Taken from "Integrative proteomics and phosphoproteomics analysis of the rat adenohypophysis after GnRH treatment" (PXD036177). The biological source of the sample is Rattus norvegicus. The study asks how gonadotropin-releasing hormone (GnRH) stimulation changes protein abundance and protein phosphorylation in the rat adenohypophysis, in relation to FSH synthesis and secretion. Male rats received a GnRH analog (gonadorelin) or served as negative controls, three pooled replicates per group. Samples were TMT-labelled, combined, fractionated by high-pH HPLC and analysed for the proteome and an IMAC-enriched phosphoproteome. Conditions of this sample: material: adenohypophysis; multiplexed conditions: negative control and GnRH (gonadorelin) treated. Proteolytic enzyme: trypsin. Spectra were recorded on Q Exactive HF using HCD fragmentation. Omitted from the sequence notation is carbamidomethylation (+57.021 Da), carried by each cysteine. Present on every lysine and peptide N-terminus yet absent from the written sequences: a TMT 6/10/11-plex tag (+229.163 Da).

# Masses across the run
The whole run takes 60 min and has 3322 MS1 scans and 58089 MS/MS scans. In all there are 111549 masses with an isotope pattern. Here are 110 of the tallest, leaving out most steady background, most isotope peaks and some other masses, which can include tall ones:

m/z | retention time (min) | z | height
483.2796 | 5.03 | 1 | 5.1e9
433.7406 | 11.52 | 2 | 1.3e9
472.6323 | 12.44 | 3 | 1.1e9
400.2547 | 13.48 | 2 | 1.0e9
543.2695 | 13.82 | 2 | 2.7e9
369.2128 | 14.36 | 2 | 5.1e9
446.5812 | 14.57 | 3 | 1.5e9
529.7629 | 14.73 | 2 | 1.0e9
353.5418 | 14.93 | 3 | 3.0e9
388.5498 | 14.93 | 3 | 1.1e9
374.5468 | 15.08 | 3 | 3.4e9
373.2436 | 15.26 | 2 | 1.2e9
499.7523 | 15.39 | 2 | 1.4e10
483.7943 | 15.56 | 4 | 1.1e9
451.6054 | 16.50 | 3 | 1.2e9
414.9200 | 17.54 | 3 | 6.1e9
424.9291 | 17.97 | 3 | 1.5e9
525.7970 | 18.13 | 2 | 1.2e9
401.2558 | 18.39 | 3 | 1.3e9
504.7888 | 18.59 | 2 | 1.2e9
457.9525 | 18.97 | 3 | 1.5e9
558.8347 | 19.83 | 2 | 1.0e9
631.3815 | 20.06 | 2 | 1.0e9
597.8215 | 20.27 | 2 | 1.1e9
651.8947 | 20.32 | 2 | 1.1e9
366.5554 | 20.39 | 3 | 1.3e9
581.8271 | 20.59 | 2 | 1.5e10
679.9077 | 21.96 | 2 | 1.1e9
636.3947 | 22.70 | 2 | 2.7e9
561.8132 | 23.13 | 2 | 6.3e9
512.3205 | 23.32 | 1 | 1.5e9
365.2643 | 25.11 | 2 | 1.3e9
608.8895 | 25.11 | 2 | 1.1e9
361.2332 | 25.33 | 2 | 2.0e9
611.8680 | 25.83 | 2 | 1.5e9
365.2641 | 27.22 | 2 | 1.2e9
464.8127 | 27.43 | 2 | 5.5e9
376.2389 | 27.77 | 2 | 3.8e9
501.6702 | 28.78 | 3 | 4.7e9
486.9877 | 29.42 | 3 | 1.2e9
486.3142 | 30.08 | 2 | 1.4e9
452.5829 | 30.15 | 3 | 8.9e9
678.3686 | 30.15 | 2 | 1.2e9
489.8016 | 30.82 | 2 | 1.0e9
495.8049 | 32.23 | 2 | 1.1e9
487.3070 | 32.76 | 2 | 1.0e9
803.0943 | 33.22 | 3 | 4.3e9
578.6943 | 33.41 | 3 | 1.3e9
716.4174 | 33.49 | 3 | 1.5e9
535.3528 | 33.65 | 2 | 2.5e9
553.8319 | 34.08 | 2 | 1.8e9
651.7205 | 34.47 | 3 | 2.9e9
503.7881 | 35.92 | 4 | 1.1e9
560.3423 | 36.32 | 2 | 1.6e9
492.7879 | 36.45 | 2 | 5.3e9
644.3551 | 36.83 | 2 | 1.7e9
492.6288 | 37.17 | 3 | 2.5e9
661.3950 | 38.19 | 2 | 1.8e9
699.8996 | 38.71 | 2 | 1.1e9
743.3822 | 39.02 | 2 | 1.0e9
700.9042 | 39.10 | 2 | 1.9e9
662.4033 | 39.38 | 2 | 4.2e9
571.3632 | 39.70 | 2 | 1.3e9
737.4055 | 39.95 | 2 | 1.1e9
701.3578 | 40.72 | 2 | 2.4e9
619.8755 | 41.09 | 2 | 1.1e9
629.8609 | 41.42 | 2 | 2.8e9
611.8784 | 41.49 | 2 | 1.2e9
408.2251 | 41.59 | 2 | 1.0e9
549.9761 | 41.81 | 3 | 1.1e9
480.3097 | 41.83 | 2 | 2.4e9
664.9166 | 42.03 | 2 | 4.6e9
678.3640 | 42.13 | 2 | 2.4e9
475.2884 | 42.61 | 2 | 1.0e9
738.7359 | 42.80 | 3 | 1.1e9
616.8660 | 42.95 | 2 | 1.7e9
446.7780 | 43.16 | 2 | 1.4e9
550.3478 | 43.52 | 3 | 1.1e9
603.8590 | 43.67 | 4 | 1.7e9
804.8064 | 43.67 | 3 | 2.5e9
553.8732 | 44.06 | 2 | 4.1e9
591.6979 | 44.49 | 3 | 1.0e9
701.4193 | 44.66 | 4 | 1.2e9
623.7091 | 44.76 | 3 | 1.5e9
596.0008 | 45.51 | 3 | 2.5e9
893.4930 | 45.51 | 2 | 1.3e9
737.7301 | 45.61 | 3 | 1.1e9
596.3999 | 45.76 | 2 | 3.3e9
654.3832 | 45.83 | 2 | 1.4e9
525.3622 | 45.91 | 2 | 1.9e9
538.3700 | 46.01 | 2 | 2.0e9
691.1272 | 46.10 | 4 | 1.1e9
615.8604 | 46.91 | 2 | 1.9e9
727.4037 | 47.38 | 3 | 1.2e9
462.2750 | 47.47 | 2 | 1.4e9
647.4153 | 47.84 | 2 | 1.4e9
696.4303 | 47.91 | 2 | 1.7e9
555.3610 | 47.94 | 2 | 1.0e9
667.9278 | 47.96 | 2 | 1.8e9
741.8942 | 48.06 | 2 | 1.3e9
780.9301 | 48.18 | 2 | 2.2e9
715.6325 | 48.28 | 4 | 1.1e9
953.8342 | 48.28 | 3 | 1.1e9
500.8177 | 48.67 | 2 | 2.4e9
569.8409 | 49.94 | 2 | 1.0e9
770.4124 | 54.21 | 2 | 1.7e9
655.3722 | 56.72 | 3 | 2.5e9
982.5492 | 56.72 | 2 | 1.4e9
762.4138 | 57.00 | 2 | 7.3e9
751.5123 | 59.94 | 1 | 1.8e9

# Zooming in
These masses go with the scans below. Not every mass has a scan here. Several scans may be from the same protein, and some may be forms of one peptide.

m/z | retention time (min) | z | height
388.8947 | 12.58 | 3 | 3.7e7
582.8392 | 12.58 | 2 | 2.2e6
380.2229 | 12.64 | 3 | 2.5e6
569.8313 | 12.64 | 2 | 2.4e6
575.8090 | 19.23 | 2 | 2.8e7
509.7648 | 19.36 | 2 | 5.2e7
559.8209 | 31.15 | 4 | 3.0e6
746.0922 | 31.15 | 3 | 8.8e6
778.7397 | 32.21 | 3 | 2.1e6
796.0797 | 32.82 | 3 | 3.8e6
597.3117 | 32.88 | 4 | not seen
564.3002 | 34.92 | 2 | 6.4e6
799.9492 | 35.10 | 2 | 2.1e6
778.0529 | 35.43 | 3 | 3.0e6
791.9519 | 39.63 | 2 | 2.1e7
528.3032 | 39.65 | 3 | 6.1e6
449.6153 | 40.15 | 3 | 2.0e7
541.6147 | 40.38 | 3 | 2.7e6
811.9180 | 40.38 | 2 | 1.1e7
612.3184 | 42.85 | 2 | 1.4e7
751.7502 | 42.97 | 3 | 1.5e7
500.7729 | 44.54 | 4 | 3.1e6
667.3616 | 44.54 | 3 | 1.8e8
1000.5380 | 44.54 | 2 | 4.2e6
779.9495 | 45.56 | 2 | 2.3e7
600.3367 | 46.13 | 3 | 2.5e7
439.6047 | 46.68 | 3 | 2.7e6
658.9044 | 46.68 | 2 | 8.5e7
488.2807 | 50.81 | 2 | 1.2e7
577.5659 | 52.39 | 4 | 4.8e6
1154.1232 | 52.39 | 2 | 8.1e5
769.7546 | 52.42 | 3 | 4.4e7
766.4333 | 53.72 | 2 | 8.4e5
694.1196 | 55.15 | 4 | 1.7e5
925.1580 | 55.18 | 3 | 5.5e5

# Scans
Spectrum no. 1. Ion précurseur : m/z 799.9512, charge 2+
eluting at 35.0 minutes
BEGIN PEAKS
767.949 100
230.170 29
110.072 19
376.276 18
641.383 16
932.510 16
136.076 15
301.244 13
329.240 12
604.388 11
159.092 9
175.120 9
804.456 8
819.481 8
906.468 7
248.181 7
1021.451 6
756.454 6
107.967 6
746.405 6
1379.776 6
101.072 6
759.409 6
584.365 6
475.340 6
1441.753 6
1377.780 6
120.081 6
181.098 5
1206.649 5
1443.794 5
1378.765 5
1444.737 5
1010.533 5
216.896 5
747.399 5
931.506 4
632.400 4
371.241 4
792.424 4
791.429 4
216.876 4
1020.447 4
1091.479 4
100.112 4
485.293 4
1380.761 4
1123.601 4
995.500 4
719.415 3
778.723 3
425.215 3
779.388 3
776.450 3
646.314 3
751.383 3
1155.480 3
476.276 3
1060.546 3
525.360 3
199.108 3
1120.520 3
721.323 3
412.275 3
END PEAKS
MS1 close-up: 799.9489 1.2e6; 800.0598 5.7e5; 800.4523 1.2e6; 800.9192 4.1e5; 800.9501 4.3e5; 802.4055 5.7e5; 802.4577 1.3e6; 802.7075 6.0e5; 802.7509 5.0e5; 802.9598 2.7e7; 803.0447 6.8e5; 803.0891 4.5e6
Peak annotations: y1 376.276 | y2 475.340 | y3 604.388 | y4 719.415 | y6 1010.533 | y7 1123.601 | b1 329.240 | b2 476.276 | b6 995.500 | y8-CH4SO 1206.649 | b2-CH4SO 412.275 | b3-CH4SO 525.360 | b6-CH4SO 931.506 | b7-CH4SO 1060.546 | a1 301.244 | precursor-CH4SO++ 767.949 | precursor-NH3++ 791.429 | immonium Q 101.072 | immonium Y 136.076 | intact tag 230.170
Assignment: VM(ox)IYQDEVK, 99%

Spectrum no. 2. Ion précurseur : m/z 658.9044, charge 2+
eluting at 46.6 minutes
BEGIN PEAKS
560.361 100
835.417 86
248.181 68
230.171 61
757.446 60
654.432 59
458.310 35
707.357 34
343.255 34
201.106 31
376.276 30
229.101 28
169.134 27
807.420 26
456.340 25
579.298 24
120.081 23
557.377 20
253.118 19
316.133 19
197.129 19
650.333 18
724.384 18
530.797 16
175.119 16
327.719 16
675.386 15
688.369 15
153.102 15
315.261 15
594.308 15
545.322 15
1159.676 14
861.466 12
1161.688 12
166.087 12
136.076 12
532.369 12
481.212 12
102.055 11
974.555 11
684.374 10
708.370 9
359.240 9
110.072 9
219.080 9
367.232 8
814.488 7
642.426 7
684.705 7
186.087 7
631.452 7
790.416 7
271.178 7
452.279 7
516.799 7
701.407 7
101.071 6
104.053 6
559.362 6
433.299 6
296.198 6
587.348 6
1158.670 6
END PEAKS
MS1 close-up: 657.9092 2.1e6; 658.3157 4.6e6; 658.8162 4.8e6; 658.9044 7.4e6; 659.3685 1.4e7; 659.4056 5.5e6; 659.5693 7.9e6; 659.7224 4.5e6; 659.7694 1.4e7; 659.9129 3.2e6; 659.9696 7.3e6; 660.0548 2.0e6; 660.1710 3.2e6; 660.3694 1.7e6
Peak annotations: y1 376.276 | y3 560.361 | y4 675.386 | y5 861.466 | y6 974.555 | b1 343.255 | b2 456.340 | b3 642.426 | b4 757.446 | a1 315.261 | intact tag 230.171
Assignment: LLWDPSK, 95%

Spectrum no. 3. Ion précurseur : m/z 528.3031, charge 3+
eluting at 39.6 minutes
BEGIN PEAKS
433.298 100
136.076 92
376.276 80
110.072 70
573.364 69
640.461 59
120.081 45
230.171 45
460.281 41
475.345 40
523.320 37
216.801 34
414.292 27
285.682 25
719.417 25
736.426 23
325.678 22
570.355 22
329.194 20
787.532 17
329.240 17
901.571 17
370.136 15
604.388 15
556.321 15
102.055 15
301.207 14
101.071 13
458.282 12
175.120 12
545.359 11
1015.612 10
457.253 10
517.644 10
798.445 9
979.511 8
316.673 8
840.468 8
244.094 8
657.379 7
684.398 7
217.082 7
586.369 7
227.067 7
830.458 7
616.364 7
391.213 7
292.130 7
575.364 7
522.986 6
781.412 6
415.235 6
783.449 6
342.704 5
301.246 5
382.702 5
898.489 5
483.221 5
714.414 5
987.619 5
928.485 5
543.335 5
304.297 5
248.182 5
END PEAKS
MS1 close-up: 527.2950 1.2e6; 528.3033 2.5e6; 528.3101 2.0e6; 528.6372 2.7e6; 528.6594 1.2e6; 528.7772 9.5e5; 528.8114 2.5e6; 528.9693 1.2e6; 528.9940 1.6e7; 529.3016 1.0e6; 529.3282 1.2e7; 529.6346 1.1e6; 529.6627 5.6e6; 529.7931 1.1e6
Compared with scan 1, the neutral mass is about 16.00 Da lighter. The peaks in common include that scan's b1, y1, y2, y3 and y4. Moved by the same mass: that scan's b2 to 460.281, b6 to 979.511.
Peak annotations: y1 376.276 | y2 475.345 | y3 604.388 | y4 719.417 | b1 329.240 | b2 460.281 | b3 573.364 | b4 736.426 | b6 979.511 | y5-H2O++ 415.235 | a1 301.246 | immonium Q 101.071 | immonium E 102.055 | immonium Y 136.076 | intact tag 230.171
Assignment: VMIYQDEVK, 99%

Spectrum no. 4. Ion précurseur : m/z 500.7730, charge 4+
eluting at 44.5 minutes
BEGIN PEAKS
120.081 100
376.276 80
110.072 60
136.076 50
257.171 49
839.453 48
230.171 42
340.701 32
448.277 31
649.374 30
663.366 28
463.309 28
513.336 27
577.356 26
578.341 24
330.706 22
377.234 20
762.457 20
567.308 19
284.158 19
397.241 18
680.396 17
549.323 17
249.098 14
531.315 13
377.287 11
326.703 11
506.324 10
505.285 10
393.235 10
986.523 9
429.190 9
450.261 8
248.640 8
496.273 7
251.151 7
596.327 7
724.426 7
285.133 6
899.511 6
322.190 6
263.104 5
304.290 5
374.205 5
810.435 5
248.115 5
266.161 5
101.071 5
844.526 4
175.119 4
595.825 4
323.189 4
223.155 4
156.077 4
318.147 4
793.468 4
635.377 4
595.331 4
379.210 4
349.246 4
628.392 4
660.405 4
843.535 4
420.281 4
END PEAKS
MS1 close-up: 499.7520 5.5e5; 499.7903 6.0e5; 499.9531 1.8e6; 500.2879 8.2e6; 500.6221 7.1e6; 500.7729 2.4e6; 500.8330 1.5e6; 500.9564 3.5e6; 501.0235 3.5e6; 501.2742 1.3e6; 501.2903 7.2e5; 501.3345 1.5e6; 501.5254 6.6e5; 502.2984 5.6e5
Peak annotations: y1 376.276 | y2 463.309 | y3 578.341 | y4 649.374 | y5 762.457 | y6 899.511 | y6++ 450.261 | y8++ 595.825 | b2 448.277 | b3 549.323 | b4 663.366 | b5 810.435 | y2-H2O++ 223.155 | y7-H2O++ 505.285 | b3-H2O 531.315 | a1 349.246 | a2 420.281 | a4 635.377 | precursor-H2O++++ 496.273 | int HL 251.151 | int HLA 322.190 | int QHL 379.210 | int YQH 429.190 | immonium Q 101.071 | immonium H 110.072 | immonium F 120.081 | immonium Y 136.076 | intact tag 230.171
Assignment: FATNFYQHLADSK, 99%
Likely also present: YIAFDFHK (3+), giving y2 513.336 | b3 577.356 | y3 660.405 | b4 724.426 | b5 839.453 | b6 986.523

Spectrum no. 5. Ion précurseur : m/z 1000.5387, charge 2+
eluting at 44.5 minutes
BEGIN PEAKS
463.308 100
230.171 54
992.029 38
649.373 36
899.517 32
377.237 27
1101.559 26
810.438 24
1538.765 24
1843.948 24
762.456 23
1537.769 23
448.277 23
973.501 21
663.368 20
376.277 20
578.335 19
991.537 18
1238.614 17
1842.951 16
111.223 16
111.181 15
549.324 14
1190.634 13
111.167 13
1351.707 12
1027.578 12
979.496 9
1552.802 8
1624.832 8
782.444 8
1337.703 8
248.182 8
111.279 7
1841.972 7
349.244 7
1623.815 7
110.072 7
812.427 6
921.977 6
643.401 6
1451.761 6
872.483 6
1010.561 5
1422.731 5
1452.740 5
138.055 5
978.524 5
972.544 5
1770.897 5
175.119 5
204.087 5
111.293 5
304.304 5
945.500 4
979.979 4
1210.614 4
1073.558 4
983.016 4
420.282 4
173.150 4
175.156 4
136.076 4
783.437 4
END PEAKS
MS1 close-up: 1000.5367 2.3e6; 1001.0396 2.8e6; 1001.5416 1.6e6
Same neutral mass as scan 4, in a different charge state and at about the same time. Shared peaks include that scan's b4, b5, y1, y2, y3, y4, y5 and y6.
Peak annotations: y1 376.277 | y2 463.308 | y3 578.335 | y4 649.373 | y5 762.456 | y6 899.517 | y7 1027.578 | y8 1190.634 | y9 1337.703 | y10 1451.761 | y11 1552.802 | y12++ 812.427 | b1 377.237 | b2 448.277 | b3 549.324 | b4 663.368 | b5 810.438 | b6 973.501 | b7 1101.559 | b8 1238.614 | b9 1351.707 | b10 1422.731 | b11 1537.769 | a1 349.244 | a2 420.282 | a5 782.444 | a6 945.500 | a7 1073.558 | precursor-H2O++ 991.537 | precursor-NH3++ 992.029 | immonium H 110.072 | immonium Y 136.076 | intact tag 230.171 | b11 isotope 1538.765
Assignment: FATNFYQHLADSK, 99%

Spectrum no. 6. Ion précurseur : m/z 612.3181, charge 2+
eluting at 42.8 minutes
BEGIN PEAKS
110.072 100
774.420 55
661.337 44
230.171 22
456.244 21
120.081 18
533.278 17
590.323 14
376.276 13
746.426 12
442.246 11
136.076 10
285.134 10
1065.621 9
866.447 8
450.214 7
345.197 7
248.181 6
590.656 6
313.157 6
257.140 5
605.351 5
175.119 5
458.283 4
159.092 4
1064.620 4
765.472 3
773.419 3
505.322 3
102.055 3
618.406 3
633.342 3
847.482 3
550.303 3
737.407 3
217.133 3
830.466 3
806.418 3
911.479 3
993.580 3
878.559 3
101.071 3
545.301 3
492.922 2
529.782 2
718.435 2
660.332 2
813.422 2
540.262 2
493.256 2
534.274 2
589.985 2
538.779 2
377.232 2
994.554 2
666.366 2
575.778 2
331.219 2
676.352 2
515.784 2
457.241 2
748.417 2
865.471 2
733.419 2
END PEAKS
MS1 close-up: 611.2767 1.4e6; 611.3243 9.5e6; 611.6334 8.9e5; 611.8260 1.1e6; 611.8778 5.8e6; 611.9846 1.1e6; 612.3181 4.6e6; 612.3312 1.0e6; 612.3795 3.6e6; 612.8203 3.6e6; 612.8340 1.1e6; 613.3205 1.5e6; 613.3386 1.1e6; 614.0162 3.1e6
Peak annotations: y2 313.157 | y3 450.214 | b1 331.219 | b3 533.278 | b4 661.337 | b5 774.420 | b6 911.479 | b6++ 456.244 | b7++ 529.782 | a4 633.342 | a5 746.426 | int HF-CO 257.140 | int HF 285.134 | immonium Q 101.071 | immonium H 110.072 | immonium F 120.081 | intact tag 230.171
Assignment: TSDQIHFF, 95%

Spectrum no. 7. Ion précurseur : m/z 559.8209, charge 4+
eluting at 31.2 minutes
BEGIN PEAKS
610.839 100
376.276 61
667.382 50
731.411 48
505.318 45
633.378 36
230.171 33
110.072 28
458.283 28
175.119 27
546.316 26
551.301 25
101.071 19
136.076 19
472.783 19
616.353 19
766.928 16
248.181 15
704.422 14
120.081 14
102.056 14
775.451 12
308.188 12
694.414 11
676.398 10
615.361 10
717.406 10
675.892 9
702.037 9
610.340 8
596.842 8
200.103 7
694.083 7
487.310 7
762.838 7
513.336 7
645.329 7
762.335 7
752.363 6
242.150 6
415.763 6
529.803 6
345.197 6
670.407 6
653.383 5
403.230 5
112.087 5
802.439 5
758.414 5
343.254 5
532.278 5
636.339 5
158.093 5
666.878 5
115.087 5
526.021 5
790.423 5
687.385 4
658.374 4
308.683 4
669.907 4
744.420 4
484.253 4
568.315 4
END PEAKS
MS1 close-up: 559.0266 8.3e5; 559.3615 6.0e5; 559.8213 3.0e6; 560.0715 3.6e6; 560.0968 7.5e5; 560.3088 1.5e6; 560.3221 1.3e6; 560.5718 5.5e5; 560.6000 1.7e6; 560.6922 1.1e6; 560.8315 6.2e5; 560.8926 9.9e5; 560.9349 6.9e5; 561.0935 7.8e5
Peak annotations: y1 376.276 | y2 505.318 | y3 633.378 | y4 704.422 | y5 775.451 | b3++ 415.763 | b4++ 472.783 | b5++ 546.316 | b6++ 610.839 | b7++ 667.382 | b8++ 731.411 | b9++ 766.928 | b10++ 802.439 | y2-H2O 487.310 | y3-H2O 615.361 | y3-NH3 616.353 | y3-H2O++ 308.188 | y3-NH3++ 308.683 | y4-NH3 687.385 | b7-H2O++ 658.374 | int QA 200.103 | int LQ 242.150 | immonium Q 101.071 | immonium E 102.056 | immonium F 120.081 | intact tag 230.171
Assignment: NKENFELQAAQEK, 99%

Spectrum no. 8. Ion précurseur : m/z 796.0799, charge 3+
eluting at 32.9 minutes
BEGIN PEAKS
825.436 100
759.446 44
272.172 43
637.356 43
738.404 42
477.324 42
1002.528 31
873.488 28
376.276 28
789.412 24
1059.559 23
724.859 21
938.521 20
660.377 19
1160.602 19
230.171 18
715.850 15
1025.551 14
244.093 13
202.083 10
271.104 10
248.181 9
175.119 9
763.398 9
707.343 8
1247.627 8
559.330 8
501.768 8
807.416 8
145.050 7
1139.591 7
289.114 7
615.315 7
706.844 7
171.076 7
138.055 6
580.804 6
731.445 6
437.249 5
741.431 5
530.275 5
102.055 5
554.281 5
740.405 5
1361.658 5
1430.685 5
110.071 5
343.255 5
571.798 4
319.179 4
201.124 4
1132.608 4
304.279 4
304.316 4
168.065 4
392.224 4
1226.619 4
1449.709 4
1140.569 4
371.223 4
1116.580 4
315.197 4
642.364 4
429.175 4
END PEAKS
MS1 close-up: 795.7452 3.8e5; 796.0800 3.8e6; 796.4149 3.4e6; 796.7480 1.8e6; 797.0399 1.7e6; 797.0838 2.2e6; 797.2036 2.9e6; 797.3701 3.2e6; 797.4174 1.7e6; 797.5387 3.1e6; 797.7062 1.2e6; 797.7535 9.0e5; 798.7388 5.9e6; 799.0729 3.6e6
Peak annotations: y1 376.276 | y2 477.324 | y3 637.356 | y3++ 319.179 | y4 738.404 | y5 825.436 | y6 938.521 | y7 1025.551 | y8 1139.591 | y9 1226.619 | b1 343.255 | b3 559.330 | b4 660.377 | b5 759.446 | b6 873.488 | b7 1002.528 | b8 1059.559 | b9 1160.602 | b10 1247.627 | b4-H2O 642.364 | b5-H2O 741.431 | a9 1132.608 | int TV 201.124 | int SN 202.083 | int NE 244.093 | int SNS-H2O 271.104 | int SNS 289.114 | immonium E 102.055 | intact tag 230.171
Assignment: LSETVNEGTSNSLSTCTK, 99%

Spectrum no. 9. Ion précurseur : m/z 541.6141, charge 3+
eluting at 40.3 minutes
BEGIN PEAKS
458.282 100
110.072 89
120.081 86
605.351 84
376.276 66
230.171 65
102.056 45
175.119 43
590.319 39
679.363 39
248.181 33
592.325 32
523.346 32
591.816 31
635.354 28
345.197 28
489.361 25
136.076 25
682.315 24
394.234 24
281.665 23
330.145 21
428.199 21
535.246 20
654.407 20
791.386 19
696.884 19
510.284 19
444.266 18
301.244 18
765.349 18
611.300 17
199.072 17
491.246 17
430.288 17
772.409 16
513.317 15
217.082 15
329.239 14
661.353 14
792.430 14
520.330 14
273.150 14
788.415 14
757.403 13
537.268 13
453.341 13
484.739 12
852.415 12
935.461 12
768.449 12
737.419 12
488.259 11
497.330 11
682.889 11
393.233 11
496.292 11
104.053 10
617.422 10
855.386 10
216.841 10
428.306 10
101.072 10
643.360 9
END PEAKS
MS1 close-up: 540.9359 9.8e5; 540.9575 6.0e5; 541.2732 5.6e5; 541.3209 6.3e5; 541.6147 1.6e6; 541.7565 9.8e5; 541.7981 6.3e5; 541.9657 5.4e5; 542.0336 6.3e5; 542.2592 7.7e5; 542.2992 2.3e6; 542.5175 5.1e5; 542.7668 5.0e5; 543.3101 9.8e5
Peak annotations: y1 175.119 | y4 611.300 | y6 855.386 | y6++ 428.199 | b1 345.197 | b2 458.282 | b4 654.407 | b5 768.449 | y6-CH4SO 791.386 | a2 430.288 | immonium M 104.053 | immonium Y 136.076 | intact tag 230.171
Assignment: DIPVNPM(ox)CIYR, 99%

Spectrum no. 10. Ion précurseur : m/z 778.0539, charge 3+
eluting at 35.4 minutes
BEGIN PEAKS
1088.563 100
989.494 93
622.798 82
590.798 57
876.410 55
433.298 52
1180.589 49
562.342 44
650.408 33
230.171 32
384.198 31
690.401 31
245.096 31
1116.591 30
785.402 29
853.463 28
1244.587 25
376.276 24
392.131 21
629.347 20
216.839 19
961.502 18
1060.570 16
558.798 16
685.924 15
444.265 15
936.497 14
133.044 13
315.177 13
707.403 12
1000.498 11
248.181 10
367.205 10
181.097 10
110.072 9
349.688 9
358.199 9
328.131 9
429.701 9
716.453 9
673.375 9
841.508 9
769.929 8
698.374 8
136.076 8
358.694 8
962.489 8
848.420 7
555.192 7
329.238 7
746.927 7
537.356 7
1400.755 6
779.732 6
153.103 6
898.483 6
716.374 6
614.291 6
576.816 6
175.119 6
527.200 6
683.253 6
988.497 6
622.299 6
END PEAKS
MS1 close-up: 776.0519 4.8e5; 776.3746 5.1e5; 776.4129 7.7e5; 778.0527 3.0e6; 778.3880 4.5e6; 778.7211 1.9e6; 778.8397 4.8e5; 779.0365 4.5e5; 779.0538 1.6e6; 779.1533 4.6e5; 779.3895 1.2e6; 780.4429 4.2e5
Peak annotations: y1 376.276 | y2 433.298 | y3 562.342 | y4 690.401 | y5 853.463 | y6 1000.498 | y8 1244.587 | y8++ 622.798 | b1 329.238 | b2 444.265 | b4 629.347 | b5 716.374 | b6 876.410 | b7 989.494 | b8 1088.563 | y4-NH3 673.375 | y6-CH4SO 936.497 | y8-CH4SO 1180.589 | y8-CH4SO++ 590.798 | b5-H2O 698.374 | a6 848.420 | a7 961.502 | a8 1060.570 | int PM(ox) 245.096 | int PM(ox)M(ox) 392.131 | int PM(ox)M(ox)Y 555.192 | int PM(ox)M(ox)YQ 683.253 | immonium C(cam) 133.044 | immonium Y 136.076 | intact tag 230.171
Assignment: VDGQSCLVPM(ox)M(ox)YQEGK, 99%

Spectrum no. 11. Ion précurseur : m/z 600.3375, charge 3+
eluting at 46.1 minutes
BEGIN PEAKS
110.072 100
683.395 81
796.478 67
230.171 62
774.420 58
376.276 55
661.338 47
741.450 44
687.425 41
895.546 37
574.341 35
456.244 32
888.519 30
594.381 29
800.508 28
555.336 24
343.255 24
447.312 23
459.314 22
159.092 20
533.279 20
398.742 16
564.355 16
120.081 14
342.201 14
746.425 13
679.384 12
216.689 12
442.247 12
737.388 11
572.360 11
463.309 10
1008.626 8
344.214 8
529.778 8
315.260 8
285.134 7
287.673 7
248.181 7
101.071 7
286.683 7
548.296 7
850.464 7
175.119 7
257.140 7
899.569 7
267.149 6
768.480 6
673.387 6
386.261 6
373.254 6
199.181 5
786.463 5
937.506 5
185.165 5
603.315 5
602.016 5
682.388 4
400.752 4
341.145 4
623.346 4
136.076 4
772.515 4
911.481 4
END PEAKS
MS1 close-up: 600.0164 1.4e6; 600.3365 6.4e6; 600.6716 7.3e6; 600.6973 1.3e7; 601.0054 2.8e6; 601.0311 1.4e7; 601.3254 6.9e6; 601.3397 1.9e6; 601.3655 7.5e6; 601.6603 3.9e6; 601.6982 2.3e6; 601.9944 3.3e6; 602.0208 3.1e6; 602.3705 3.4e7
Against scan 6, the neutral mass is about 575.37 Da heavier. Recurring here: that scan's b3, b4, b5, b6, b6++ and b7++. Moved by the same mass: scan 6's y2 to 888.519 (y5 here).
Peak annotations: y1 376.276 | y2 447.312 | y3 594.381 | y4 741.450 | y5 888.519 | b3 533.279 | b4 661.338 | b5 774.420 | b6 911.481 | b6++ 456.244 | b7++ 529.778 | b8++ 603.315 | a5 746.425 | immonium Q 101.071 | immonium H 110.072 | immonium F 120.081 | intact tag 230.171
Assignment: TSDQIHFFFAK, 99%
Likely also present: M(ox)FVGGLSWDTSK (3+), giving y2 463.309 | y3 564.355 | b3 623.346 | y4 679.384 | b5 737.388 | b7 937.506

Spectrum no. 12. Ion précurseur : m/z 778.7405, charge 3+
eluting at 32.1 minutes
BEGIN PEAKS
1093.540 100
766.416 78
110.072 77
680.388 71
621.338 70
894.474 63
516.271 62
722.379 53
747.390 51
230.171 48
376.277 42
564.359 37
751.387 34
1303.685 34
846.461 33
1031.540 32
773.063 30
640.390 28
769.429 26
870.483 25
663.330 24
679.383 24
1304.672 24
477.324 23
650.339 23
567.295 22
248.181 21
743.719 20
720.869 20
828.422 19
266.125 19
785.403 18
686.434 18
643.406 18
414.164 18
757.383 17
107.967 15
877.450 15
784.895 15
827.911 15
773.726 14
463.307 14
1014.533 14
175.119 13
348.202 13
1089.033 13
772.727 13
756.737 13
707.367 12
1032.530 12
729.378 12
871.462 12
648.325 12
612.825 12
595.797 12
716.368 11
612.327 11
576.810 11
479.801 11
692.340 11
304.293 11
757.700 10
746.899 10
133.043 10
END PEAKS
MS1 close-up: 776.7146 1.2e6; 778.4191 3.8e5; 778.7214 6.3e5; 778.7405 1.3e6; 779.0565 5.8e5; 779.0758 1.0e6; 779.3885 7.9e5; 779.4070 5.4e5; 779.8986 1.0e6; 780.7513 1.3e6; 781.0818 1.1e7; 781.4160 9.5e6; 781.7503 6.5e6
Peak annotations: y1 376.277 | y2 463.307 | y3 564.359 | y4 679.383 | y5 766.416 | y6 894.474 | y7 1031.540 | y7++ 516.271 | y9++ 621.338 | y11++ 722.379 | y13++ 827.911 | b3 567.295 | b4 680.388 | b8 1093.540 | b10 1303.685 | b11++ 720.869 | b12++ 784.895 | b13++ 828.422 | y6-NH3 877.450 | y9-H2O++ 612.327 | y9-NH3++ 612.825 | precursor-H2O+++ 772.727 | precursor-NH3+++ 773.063 | int HQ 266.125 | int PLH 348.202 | int PNSD 414.164 | immonium H 110.072 | intact tag 230.171 | b12++ isotope 785.403
Assignment: SSYLPNSDPLHQSDTSK, 99%

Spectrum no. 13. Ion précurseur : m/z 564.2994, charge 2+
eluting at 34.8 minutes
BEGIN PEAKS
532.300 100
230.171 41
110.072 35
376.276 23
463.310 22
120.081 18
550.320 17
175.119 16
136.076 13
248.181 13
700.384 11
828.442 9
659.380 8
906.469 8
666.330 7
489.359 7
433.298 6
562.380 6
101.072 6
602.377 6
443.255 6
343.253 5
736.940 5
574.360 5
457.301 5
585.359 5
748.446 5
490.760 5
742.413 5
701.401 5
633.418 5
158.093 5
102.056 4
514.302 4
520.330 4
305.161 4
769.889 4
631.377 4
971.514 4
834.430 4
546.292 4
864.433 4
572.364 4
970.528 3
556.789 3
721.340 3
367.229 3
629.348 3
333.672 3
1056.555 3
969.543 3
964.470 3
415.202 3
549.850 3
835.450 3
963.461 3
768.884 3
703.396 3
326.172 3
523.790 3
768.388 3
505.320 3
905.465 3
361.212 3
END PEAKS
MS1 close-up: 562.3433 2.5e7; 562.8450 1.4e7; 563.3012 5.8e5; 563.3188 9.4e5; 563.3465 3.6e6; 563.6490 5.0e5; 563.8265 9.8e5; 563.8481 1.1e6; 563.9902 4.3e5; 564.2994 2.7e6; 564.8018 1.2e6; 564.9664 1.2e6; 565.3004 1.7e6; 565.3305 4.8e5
Peak annotations: y1 175.119 | b1 361.212 | b3 546.292 | b4 659.380 | y1-NH3 158.093 | y2-NH3 305.161 | b5-CH4SO 742.413 | a4 631.377 | precursor-CH4SO++ 532.300 | immonium Q 101.072 | immonium F 120.081 | intact tag 230.171
Assignment: MQGLM(ox)FR, 90%
Likely also present: LNQDQLDAVSK (3+), giving y1 376.276 | y2 463.310 | y3 562.380 | b3 585.359 | y4 633.418 | b4 700.384 | b5 828.442 | b7 1056.555

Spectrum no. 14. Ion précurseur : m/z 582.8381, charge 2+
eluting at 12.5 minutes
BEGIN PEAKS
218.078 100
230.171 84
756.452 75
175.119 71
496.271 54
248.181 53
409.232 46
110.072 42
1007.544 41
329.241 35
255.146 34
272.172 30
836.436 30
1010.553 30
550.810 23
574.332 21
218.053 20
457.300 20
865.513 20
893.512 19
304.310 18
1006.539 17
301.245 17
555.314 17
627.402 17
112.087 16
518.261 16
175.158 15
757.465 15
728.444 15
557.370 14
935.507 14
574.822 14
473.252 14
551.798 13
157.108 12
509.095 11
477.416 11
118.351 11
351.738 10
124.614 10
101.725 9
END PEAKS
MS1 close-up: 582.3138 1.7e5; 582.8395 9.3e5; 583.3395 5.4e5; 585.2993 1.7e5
Peak annotations: y1 175.119 | y2 272.172 | y3 409.232 | y7 836.436 | b1 329.241 | b2 457.300 | b4 627.402 | b5 756.452 | b6 893.512 | y1-H2O 157.108 | y2-NH3 255.146 | a1 301.245 | a6 865.513 | precursor-NH3++ 574.332 | immonium H 110.072 | immonium R-NH3 112.087 | intact tag 230.171
Assignment: VQVAEHPR, 99%

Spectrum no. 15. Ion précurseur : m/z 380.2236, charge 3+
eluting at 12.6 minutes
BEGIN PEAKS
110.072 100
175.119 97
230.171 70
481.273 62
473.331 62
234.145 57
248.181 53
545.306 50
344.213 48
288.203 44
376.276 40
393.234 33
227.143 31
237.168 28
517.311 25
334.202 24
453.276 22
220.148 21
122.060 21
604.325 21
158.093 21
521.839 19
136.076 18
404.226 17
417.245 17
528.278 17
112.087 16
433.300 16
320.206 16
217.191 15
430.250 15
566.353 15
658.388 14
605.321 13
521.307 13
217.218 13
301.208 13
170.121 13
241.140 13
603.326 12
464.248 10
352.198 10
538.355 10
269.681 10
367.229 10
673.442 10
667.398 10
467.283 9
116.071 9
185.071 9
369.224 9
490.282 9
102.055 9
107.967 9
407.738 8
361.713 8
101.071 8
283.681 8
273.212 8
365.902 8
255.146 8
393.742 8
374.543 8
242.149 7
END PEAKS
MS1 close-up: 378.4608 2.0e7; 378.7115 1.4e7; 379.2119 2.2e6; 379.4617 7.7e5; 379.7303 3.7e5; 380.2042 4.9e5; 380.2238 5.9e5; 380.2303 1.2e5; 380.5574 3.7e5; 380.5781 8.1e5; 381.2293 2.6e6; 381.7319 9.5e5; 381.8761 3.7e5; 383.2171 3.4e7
Peak annotations: y1 175.119 | y2 288.203 | y3 417.245 | y4 545.306 | y5 658.388 | b1 344.213 | b2 481.273 | b2++ 241.140 | b4++ 361.713 | y1-NH3 158.093 | y4-NH3 528.278 | b2-NH3 464.248 | a2 453.276 | precursor-NH3+++ 374.543 | immonium Q 101.071 | immonium E 102.055 | immonium H 110.072 | immonium R-NH3 112.087 | intact tag 230.171
Assignment: NHLQEIR, 99%

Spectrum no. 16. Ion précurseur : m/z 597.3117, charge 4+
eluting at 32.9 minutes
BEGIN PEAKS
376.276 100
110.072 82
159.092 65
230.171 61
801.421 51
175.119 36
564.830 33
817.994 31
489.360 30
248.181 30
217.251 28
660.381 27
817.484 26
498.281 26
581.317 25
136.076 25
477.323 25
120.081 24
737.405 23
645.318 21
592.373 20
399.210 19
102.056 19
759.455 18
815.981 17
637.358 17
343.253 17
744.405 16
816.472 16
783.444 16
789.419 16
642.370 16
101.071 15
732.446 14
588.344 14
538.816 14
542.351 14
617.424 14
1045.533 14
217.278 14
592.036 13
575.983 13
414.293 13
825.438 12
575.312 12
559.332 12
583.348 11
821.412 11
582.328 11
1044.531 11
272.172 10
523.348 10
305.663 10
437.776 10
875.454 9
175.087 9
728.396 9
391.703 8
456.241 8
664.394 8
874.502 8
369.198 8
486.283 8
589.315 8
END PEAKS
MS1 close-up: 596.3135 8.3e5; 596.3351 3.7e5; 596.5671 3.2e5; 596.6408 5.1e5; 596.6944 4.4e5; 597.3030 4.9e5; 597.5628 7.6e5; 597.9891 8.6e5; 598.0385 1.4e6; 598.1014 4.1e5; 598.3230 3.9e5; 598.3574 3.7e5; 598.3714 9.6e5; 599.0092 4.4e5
The same neutral mass as scan 8, in a different charge state and at about the same time. Recurring here: scan 8's b1, b3, b4, b5, y1, y2, y3 and y5.
Peak annotations: y1 376.276 | y2 477.323 | y3 637.358 | y5 825.438 | b1 343.253 | b3 559.332 | b4 660.381 | b5 759.455 | b4-H2O 642.370 | immonium E 102.056 | intact tag 230.171
Assignment: LSETVNEGTSNSLSTCTK, 90%

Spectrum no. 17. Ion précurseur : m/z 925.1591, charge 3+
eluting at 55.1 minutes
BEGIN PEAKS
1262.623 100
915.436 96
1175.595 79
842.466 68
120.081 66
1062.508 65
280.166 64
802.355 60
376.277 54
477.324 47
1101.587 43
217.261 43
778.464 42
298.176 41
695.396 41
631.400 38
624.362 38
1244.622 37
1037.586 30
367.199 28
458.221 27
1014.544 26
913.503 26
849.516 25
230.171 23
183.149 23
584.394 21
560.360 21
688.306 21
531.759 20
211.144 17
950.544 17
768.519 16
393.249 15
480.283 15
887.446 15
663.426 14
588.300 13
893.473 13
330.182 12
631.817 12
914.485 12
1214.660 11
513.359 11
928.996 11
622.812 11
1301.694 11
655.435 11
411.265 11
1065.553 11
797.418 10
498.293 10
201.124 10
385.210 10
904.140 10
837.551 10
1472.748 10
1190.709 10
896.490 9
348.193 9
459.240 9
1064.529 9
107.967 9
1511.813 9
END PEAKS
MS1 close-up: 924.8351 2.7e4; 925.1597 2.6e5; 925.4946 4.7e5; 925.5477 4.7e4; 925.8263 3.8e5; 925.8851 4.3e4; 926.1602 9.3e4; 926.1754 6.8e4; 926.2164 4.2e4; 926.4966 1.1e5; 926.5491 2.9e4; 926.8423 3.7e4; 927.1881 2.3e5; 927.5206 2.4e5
Peak annotations: y1 376.277 | y2 477.324 | y3 624.362 | y4 695.396 | y5 842.466 | y6 913.503 | y7 1014.544 | y8 1101.587 | y9 1214.660 | y10 1301.694 | b2 459.240 | b4 688.306 | b5 802.355 | b6 915.436 | b7 1062.508 | b8 1175.595 | b9 1262.623 | b11 1472.748 | y3-CH4SO 560.360 | y4-CH4SO 631.400 | y5-CH4SO 778.464 | y8-CH4SO 1037.586 | b9-H2O 1244.622 | a6 887.446 | int PL-CO 183.149 | int LS 201.124 | int PL 211.144 | int LSP-H2O 280.166 | int LSP 298.176 | int FLS-H2O 330.182 | int FLS 348.193 | int SPLS 385.210 | int PLSIS 498.293 | immonium F 120.081 | intact tag 230.171
Assignment: NDNDNIFLSPLSISTAFAM(ox)TK, 99%

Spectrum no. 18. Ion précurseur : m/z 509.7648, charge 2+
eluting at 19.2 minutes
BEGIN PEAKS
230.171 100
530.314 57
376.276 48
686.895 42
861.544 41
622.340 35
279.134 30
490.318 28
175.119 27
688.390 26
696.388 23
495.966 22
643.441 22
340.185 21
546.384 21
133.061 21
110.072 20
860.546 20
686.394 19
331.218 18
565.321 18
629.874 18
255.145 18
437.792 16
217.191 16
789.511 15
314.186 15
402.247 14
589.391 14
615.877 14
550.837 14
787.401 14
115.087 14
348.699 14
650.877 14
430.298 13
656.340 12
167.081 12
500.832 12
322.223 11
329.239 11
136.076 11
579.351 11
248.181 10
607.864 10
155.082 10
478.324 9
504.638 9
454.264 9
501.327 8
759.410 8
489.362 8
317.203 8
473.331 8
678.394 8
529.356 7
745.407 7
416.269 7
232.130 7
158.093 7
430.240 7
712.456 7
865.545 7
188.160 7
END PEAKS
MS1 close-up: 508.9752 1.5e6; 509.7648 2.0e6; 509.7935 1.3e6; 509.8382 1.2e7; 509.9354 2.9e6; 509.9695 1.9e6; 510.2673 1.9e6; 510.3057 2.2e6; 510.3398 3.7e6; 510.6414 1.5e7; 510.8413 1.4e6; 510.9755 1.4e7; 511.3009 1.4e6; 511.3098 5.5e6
Peak annotations: y1 133.061 | y2 232.130 | b1 329.239 | b2 416.269 | b3 530.314 | b5 787.401 | intact tag 230.171
Assignment: VSNPCVN, 40%; or anything else, 60%

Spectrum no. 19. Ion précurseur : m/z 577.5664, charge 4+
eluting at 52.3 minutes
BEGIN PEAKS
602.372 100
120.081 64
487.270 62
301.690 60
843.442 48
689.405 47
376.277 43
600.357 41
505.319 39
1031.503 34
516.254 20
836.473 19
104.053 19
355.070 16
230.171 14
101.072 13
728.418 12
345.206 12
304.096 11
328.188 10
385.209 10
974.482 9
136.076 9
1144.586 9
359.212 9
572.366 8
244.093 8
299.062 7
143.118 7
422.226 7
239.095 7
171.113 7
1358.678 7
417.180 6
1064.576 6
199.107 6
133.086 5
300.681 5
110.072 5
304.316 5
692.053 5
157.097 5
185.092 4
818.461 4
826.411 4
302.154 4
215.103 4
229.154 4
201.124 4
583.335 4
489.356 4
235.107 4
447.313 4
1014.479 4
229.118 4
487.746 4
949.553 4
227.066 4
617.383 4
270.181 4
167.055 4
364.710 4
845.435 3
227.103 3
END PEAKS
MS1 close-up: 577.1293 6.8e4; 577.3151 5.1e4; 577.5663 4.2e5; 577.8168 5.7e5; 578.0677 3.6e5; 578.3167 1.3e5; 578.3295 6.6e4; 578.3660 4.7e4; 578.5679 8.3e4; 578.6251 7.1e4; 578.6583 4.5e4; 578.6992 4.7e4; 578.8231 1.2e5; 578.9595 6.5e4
Peak annotations: y1 376.277 | y2 505.319 | y3 602.372 | y3++ 301.690 | y4 689.405 | y4++ 345.206 | y5 836.473 | y6 949.553 | y7 1064.576 | b1 359.212 | b2 487.270 | b3 600.357 | b4 728.418 | b5 843.442 | b6 974.482 | b7 1031.503 | b8 1144.586 | b10 1358.678 | y5-H2O 818.461 | y13-H2O++ 845.435 | b3-NH3 583.335 | b5-NH3 826.411 | b7-NH3 1014.479 | a3 572.366 | int GL-CO 143.118 | int SP-CO 157.097 | int GL 171.113 | int SP 185.092 | int PE-CO 199.107 | int DL-CO 201.124 | int VD 215.103 | int PE 227.103 | int DL 229.118 | int FS 235.107 | int QD 244.093 | int GLV 270.181 | int MGL 302.154 | int DMG 304.096 | int LVD 328.188 | int GLVD 385.209 | int DMGL 417.180 | immonium Q 101.072 | immonium M 104.053 | immonium F 120.081 | intact tag 230.171
Assignment: EQLQDMGLVDLFSPEK, 99%

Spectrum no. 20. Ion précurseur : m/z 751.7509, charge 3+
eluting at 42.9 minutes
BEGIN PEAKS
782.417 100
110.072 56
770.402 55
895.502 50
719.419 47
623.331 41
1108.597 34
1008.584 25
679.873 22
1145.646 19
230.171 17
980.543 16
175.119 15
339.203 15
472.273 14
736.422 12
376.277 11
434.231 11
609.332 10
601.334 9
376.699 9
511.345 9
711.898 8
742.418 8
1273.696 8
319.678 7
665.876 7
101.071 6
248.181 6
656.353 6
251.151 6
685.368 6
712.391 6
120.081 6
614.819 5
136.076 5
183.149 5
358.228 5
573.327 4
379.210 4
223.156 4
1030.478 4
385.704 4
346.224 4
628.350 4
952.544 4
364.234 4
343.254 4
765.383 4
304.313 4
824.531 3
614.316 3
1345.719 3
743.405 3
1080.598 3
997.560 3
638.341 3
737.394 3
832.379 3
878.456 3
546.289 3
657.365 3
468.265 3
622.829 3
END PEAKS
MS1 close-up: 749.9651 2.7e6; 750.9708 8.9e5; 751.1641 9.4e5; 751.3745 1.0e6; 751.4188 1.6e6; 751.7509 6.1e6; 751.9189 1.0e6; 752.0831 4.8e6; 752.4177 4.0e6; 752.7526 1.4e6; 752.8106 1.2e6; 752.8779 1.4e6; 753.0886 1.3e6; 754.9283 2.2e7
Peak annotations: y1 175.119 | y6 685.368 | y7 782.417 | y8 895.502 | y9 1008.584 | y10 1145.646 | y10++ 573.327 | y11 1273.696 | y13++ 742.418 | b1 358.228 | b2 472.273 | b4 656.353 | b5 770.402 | b7 980.543 | b8 1108.597 | b9++ 623.331 | b10++ 679.873 | b11++ 736.422 | y7-NH3 765.383 | b4-H2O 638.341 | b9-NH3++ 614.819 | a7 952.544 | a8 1080.598 | int HI-CO 223.156 | int HI 251.151 | int PLQ 339.203 | int HII 364.234 | int LQH 379.210 | immonium Q 101.071 | immonium H 110.072 | intact tag 230.171
Assignment: QNPSNPLQHIIPGPNLER, 99%

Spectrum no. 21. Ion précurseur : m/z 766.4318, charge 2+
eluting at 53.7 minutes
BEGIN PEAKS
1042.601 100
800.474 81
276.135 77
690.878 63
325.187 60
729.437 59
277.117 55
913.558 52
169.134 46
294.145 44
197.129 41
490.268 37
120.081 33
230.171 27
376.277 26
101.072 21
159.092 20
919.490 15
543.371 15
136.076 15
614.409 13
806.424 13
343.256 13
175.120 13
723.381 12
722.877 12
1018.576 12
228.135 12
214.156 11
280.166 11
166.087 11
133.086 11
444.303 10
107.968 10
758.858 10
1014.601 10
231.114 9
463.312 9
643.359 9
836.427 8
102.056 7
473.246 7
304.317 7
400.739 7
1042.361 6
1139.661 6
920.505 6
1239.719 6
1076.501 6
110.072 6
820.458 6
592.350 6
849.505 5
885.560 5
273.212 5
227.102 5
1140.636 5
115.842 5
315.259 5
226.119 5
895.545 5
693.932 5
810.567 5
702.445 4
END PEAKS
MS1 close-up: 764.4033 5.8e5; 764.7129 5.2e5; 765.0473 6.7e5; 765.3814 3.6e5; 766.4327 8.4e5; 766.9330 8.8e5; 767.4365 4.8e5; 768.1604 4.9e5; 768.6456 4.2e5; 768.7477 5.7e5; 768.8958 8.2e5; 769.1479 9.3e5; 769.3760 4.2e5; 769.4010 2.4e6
Peak annotations: y1 166.087 | y2 294.145 | y4 490.268 | b1 343.256 | b2 444.303 | b3 543.371 | b4 614.409 | b5 729.437 | b6 800.474 | b7 913.558 | b8 1042.601 | b9 1139.661 | y2-H2O 276.135 | y2-NH3 277.117 | y4-NH3 473.246 | b7-H2O 895.545 | a1 315.259 | a7 885.560 | a8 1014.601 | int PV-CO 169.134 | int PV 197.129 | int EP 227.102 | int VQ 228.135 | int PVQ 325.187 | immonium Q 101.072 | immonium E 102.056 | immonium F 120.081 | intact tag 230.171
Assignment: LTVADALEPVQF, 99%

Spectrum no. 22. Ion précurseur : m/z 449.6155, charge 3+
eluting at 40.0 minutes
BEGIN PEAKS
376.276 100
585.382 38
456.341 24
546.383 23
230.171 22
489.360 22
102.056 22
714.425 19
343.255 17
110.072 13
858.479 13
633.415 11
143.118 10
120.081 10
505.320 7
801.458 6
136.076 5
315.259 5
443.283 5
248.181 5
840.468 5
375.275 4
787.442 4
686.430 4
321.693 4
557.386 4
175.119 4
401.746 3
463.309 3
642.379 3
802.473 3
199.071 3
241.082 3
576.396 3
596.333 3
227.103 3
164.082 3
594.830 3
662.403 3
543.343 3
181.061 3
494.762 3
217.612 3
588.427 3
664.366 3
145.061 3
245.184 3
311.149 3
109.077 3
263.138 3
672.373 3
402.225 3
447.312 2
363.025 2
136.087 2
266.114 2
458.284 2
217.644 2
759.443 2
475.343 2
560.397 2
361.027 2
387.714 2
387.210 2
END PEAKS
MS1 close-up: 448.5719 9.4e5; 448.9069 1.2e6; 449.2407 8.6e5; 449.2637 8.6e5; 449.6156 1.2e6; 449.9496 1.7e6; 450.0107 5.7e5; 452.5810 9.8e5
Peak annotations: y1 376.276 | y2 489.360 | y2++ 245.184 | y3 546.383 | y4 633.415 | b1 343.255 | b2 456.341 | b3 585.382 | b4 714.425 | b5 801.458 | b6 858.479 | b6-H2O 840.468 | a1 315.259 | a3 557.386 | a4 686.430 | int SG 145.061 | immonium E 102.056 | intact tag 230.171
Assignment: ILEESGLK, 99%

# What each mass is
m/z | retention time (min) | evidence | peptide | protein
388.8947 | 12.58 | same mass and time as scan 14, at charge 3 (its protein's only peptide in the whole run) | VQVAEHPR | Galk2 (rests on one peptide)
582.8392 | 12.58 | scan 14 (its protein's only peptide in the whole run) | VQVAEHPR | Galk2 (rests on one peptide)
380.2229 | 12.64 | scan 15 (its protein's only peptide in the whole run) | NHLQEIR | Dapk1 (rests on one peptide)
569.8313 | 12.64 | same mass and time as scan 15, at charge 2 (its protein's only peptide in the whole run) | NHLQEIR | Dapk1 (rests on one peptide)
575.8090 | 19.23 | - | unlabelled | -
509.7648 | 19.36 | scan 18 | VSNPCVN (only a guess) | Antithrombin-III (A6ID68), if the peptide is right
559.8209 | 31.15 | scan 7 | NKENFELQAAQEK | Ankrd17
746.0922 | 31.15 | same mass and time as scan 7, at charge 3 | NKENFELQAAQEK | Ankrd17
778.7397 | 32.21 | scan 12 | SSYLPNSDPLHQSDTSK | Ankrd17
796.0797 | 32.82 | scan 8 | LSETVNEGTSNSLSTCTK | Ankrd17
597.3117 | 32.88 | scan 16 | LSETVNEGTSNSLSTCTK | Ankrd17
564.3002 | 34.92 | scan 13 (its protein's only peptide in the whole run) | MQGLM(ox)FR | Fam136a (rests on one peptide)
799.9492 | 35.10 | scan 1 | VM(ox)IYQDEVK | Cavin1
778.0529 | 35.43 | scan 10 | VDGQSCLVPM(ox)M(ox)YQEGK | Antithrombin-III (A6ID68)
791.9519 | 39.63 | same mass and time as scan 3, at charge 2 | VMIYQDEVK | Cavin1
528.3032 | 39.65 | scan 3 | VMIYQDEVK | Cavin1
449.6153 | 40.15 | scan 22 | ILEESGLK | Blvrb
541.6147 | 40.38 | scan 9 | DIPVNPM(ox)CIYR | Antithrombin-III (A6ID68)
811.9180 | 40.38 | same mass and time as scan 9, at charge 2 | DIPVNPM(ox)CIYR | Antithrombin-III (A6ID68)
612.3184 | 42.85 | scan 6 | TSDQIHFF | Antithrombin-III (A6ID68)
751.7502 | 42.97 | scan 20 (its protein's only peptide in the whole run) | QNPSNPLQHIIPGPNLER | Golm2 (rests on one peptide)
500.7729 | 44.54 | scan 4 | FATNFYQHLADSK | Antithrombin-III (A6ID68)
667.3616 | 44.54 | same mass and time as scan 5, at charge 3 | FATNFYQHLADSK | Antithrombin-III (A6ID68)
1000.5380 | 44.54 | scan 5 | FATNFYQHLADSK | Antithrombin-III (A6ID68)
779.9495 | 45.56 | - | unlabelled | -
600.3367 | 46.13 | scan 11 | TSDQIHFFFAK | Antithrombin-III (A6ID68)
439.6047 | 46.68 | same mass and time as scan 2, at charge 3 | LLWDPSK | Blvrb
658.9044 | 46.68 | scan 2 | LLWDPSK | Blvrb
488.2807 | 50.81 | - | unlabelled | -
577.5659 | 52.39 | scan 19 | EQLQDMGLVDLFSPEK | Antithrombin-III (A6ID68)
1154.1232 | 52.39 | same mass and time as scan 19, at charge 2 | EQLQDMGLVDLFSPEK | Antithrombin-III (A6ID68)
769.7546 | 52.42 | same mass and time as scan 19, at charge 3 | EQLQDMGLVDLFSPEK | Antithrombin-III (A6ID68)
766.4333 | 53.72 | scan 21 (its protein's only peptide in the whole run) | LTVADALEPVQF | Prkar1a (or a close relative) (rests on one peptide)
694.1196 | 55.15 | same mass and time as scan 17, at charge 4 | NDNDNIFLSPLSISTAFAM(ox)TK | Antithrombin-III (A6ID68)
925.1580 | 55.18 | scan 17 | NDNDNIFLSPLSISTAFAM(ox)TK | Antithrombin-III (A6ID68)

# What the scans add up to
- Scans 2 and 22: 2 peptides of Flavin reductase (NADPH) (Blvrb, A0A8I5ZUN1). These scans cover residues 114-120 and 138-145 of its 216 residues.
- Scans 4, 5, 6, 9, 10, 11, 17 and 19: 7 peptides of Antithrombin-III (rCG_45963, A6ID68). These scans cover residues 15-25, 59-92, 116-126, 243-258 and 334-349 of its 433 residues. Scan 18 may belong here too.
- Scans 7, 8, 12 and 16: 3 peptides of Ankyrin repeat domain-containing protein 17 (Ankrd17, A0A8I6AAR9). These scans cover residues 1516-1528, 1685-1702 and 2297-2313 of its 2622 residues.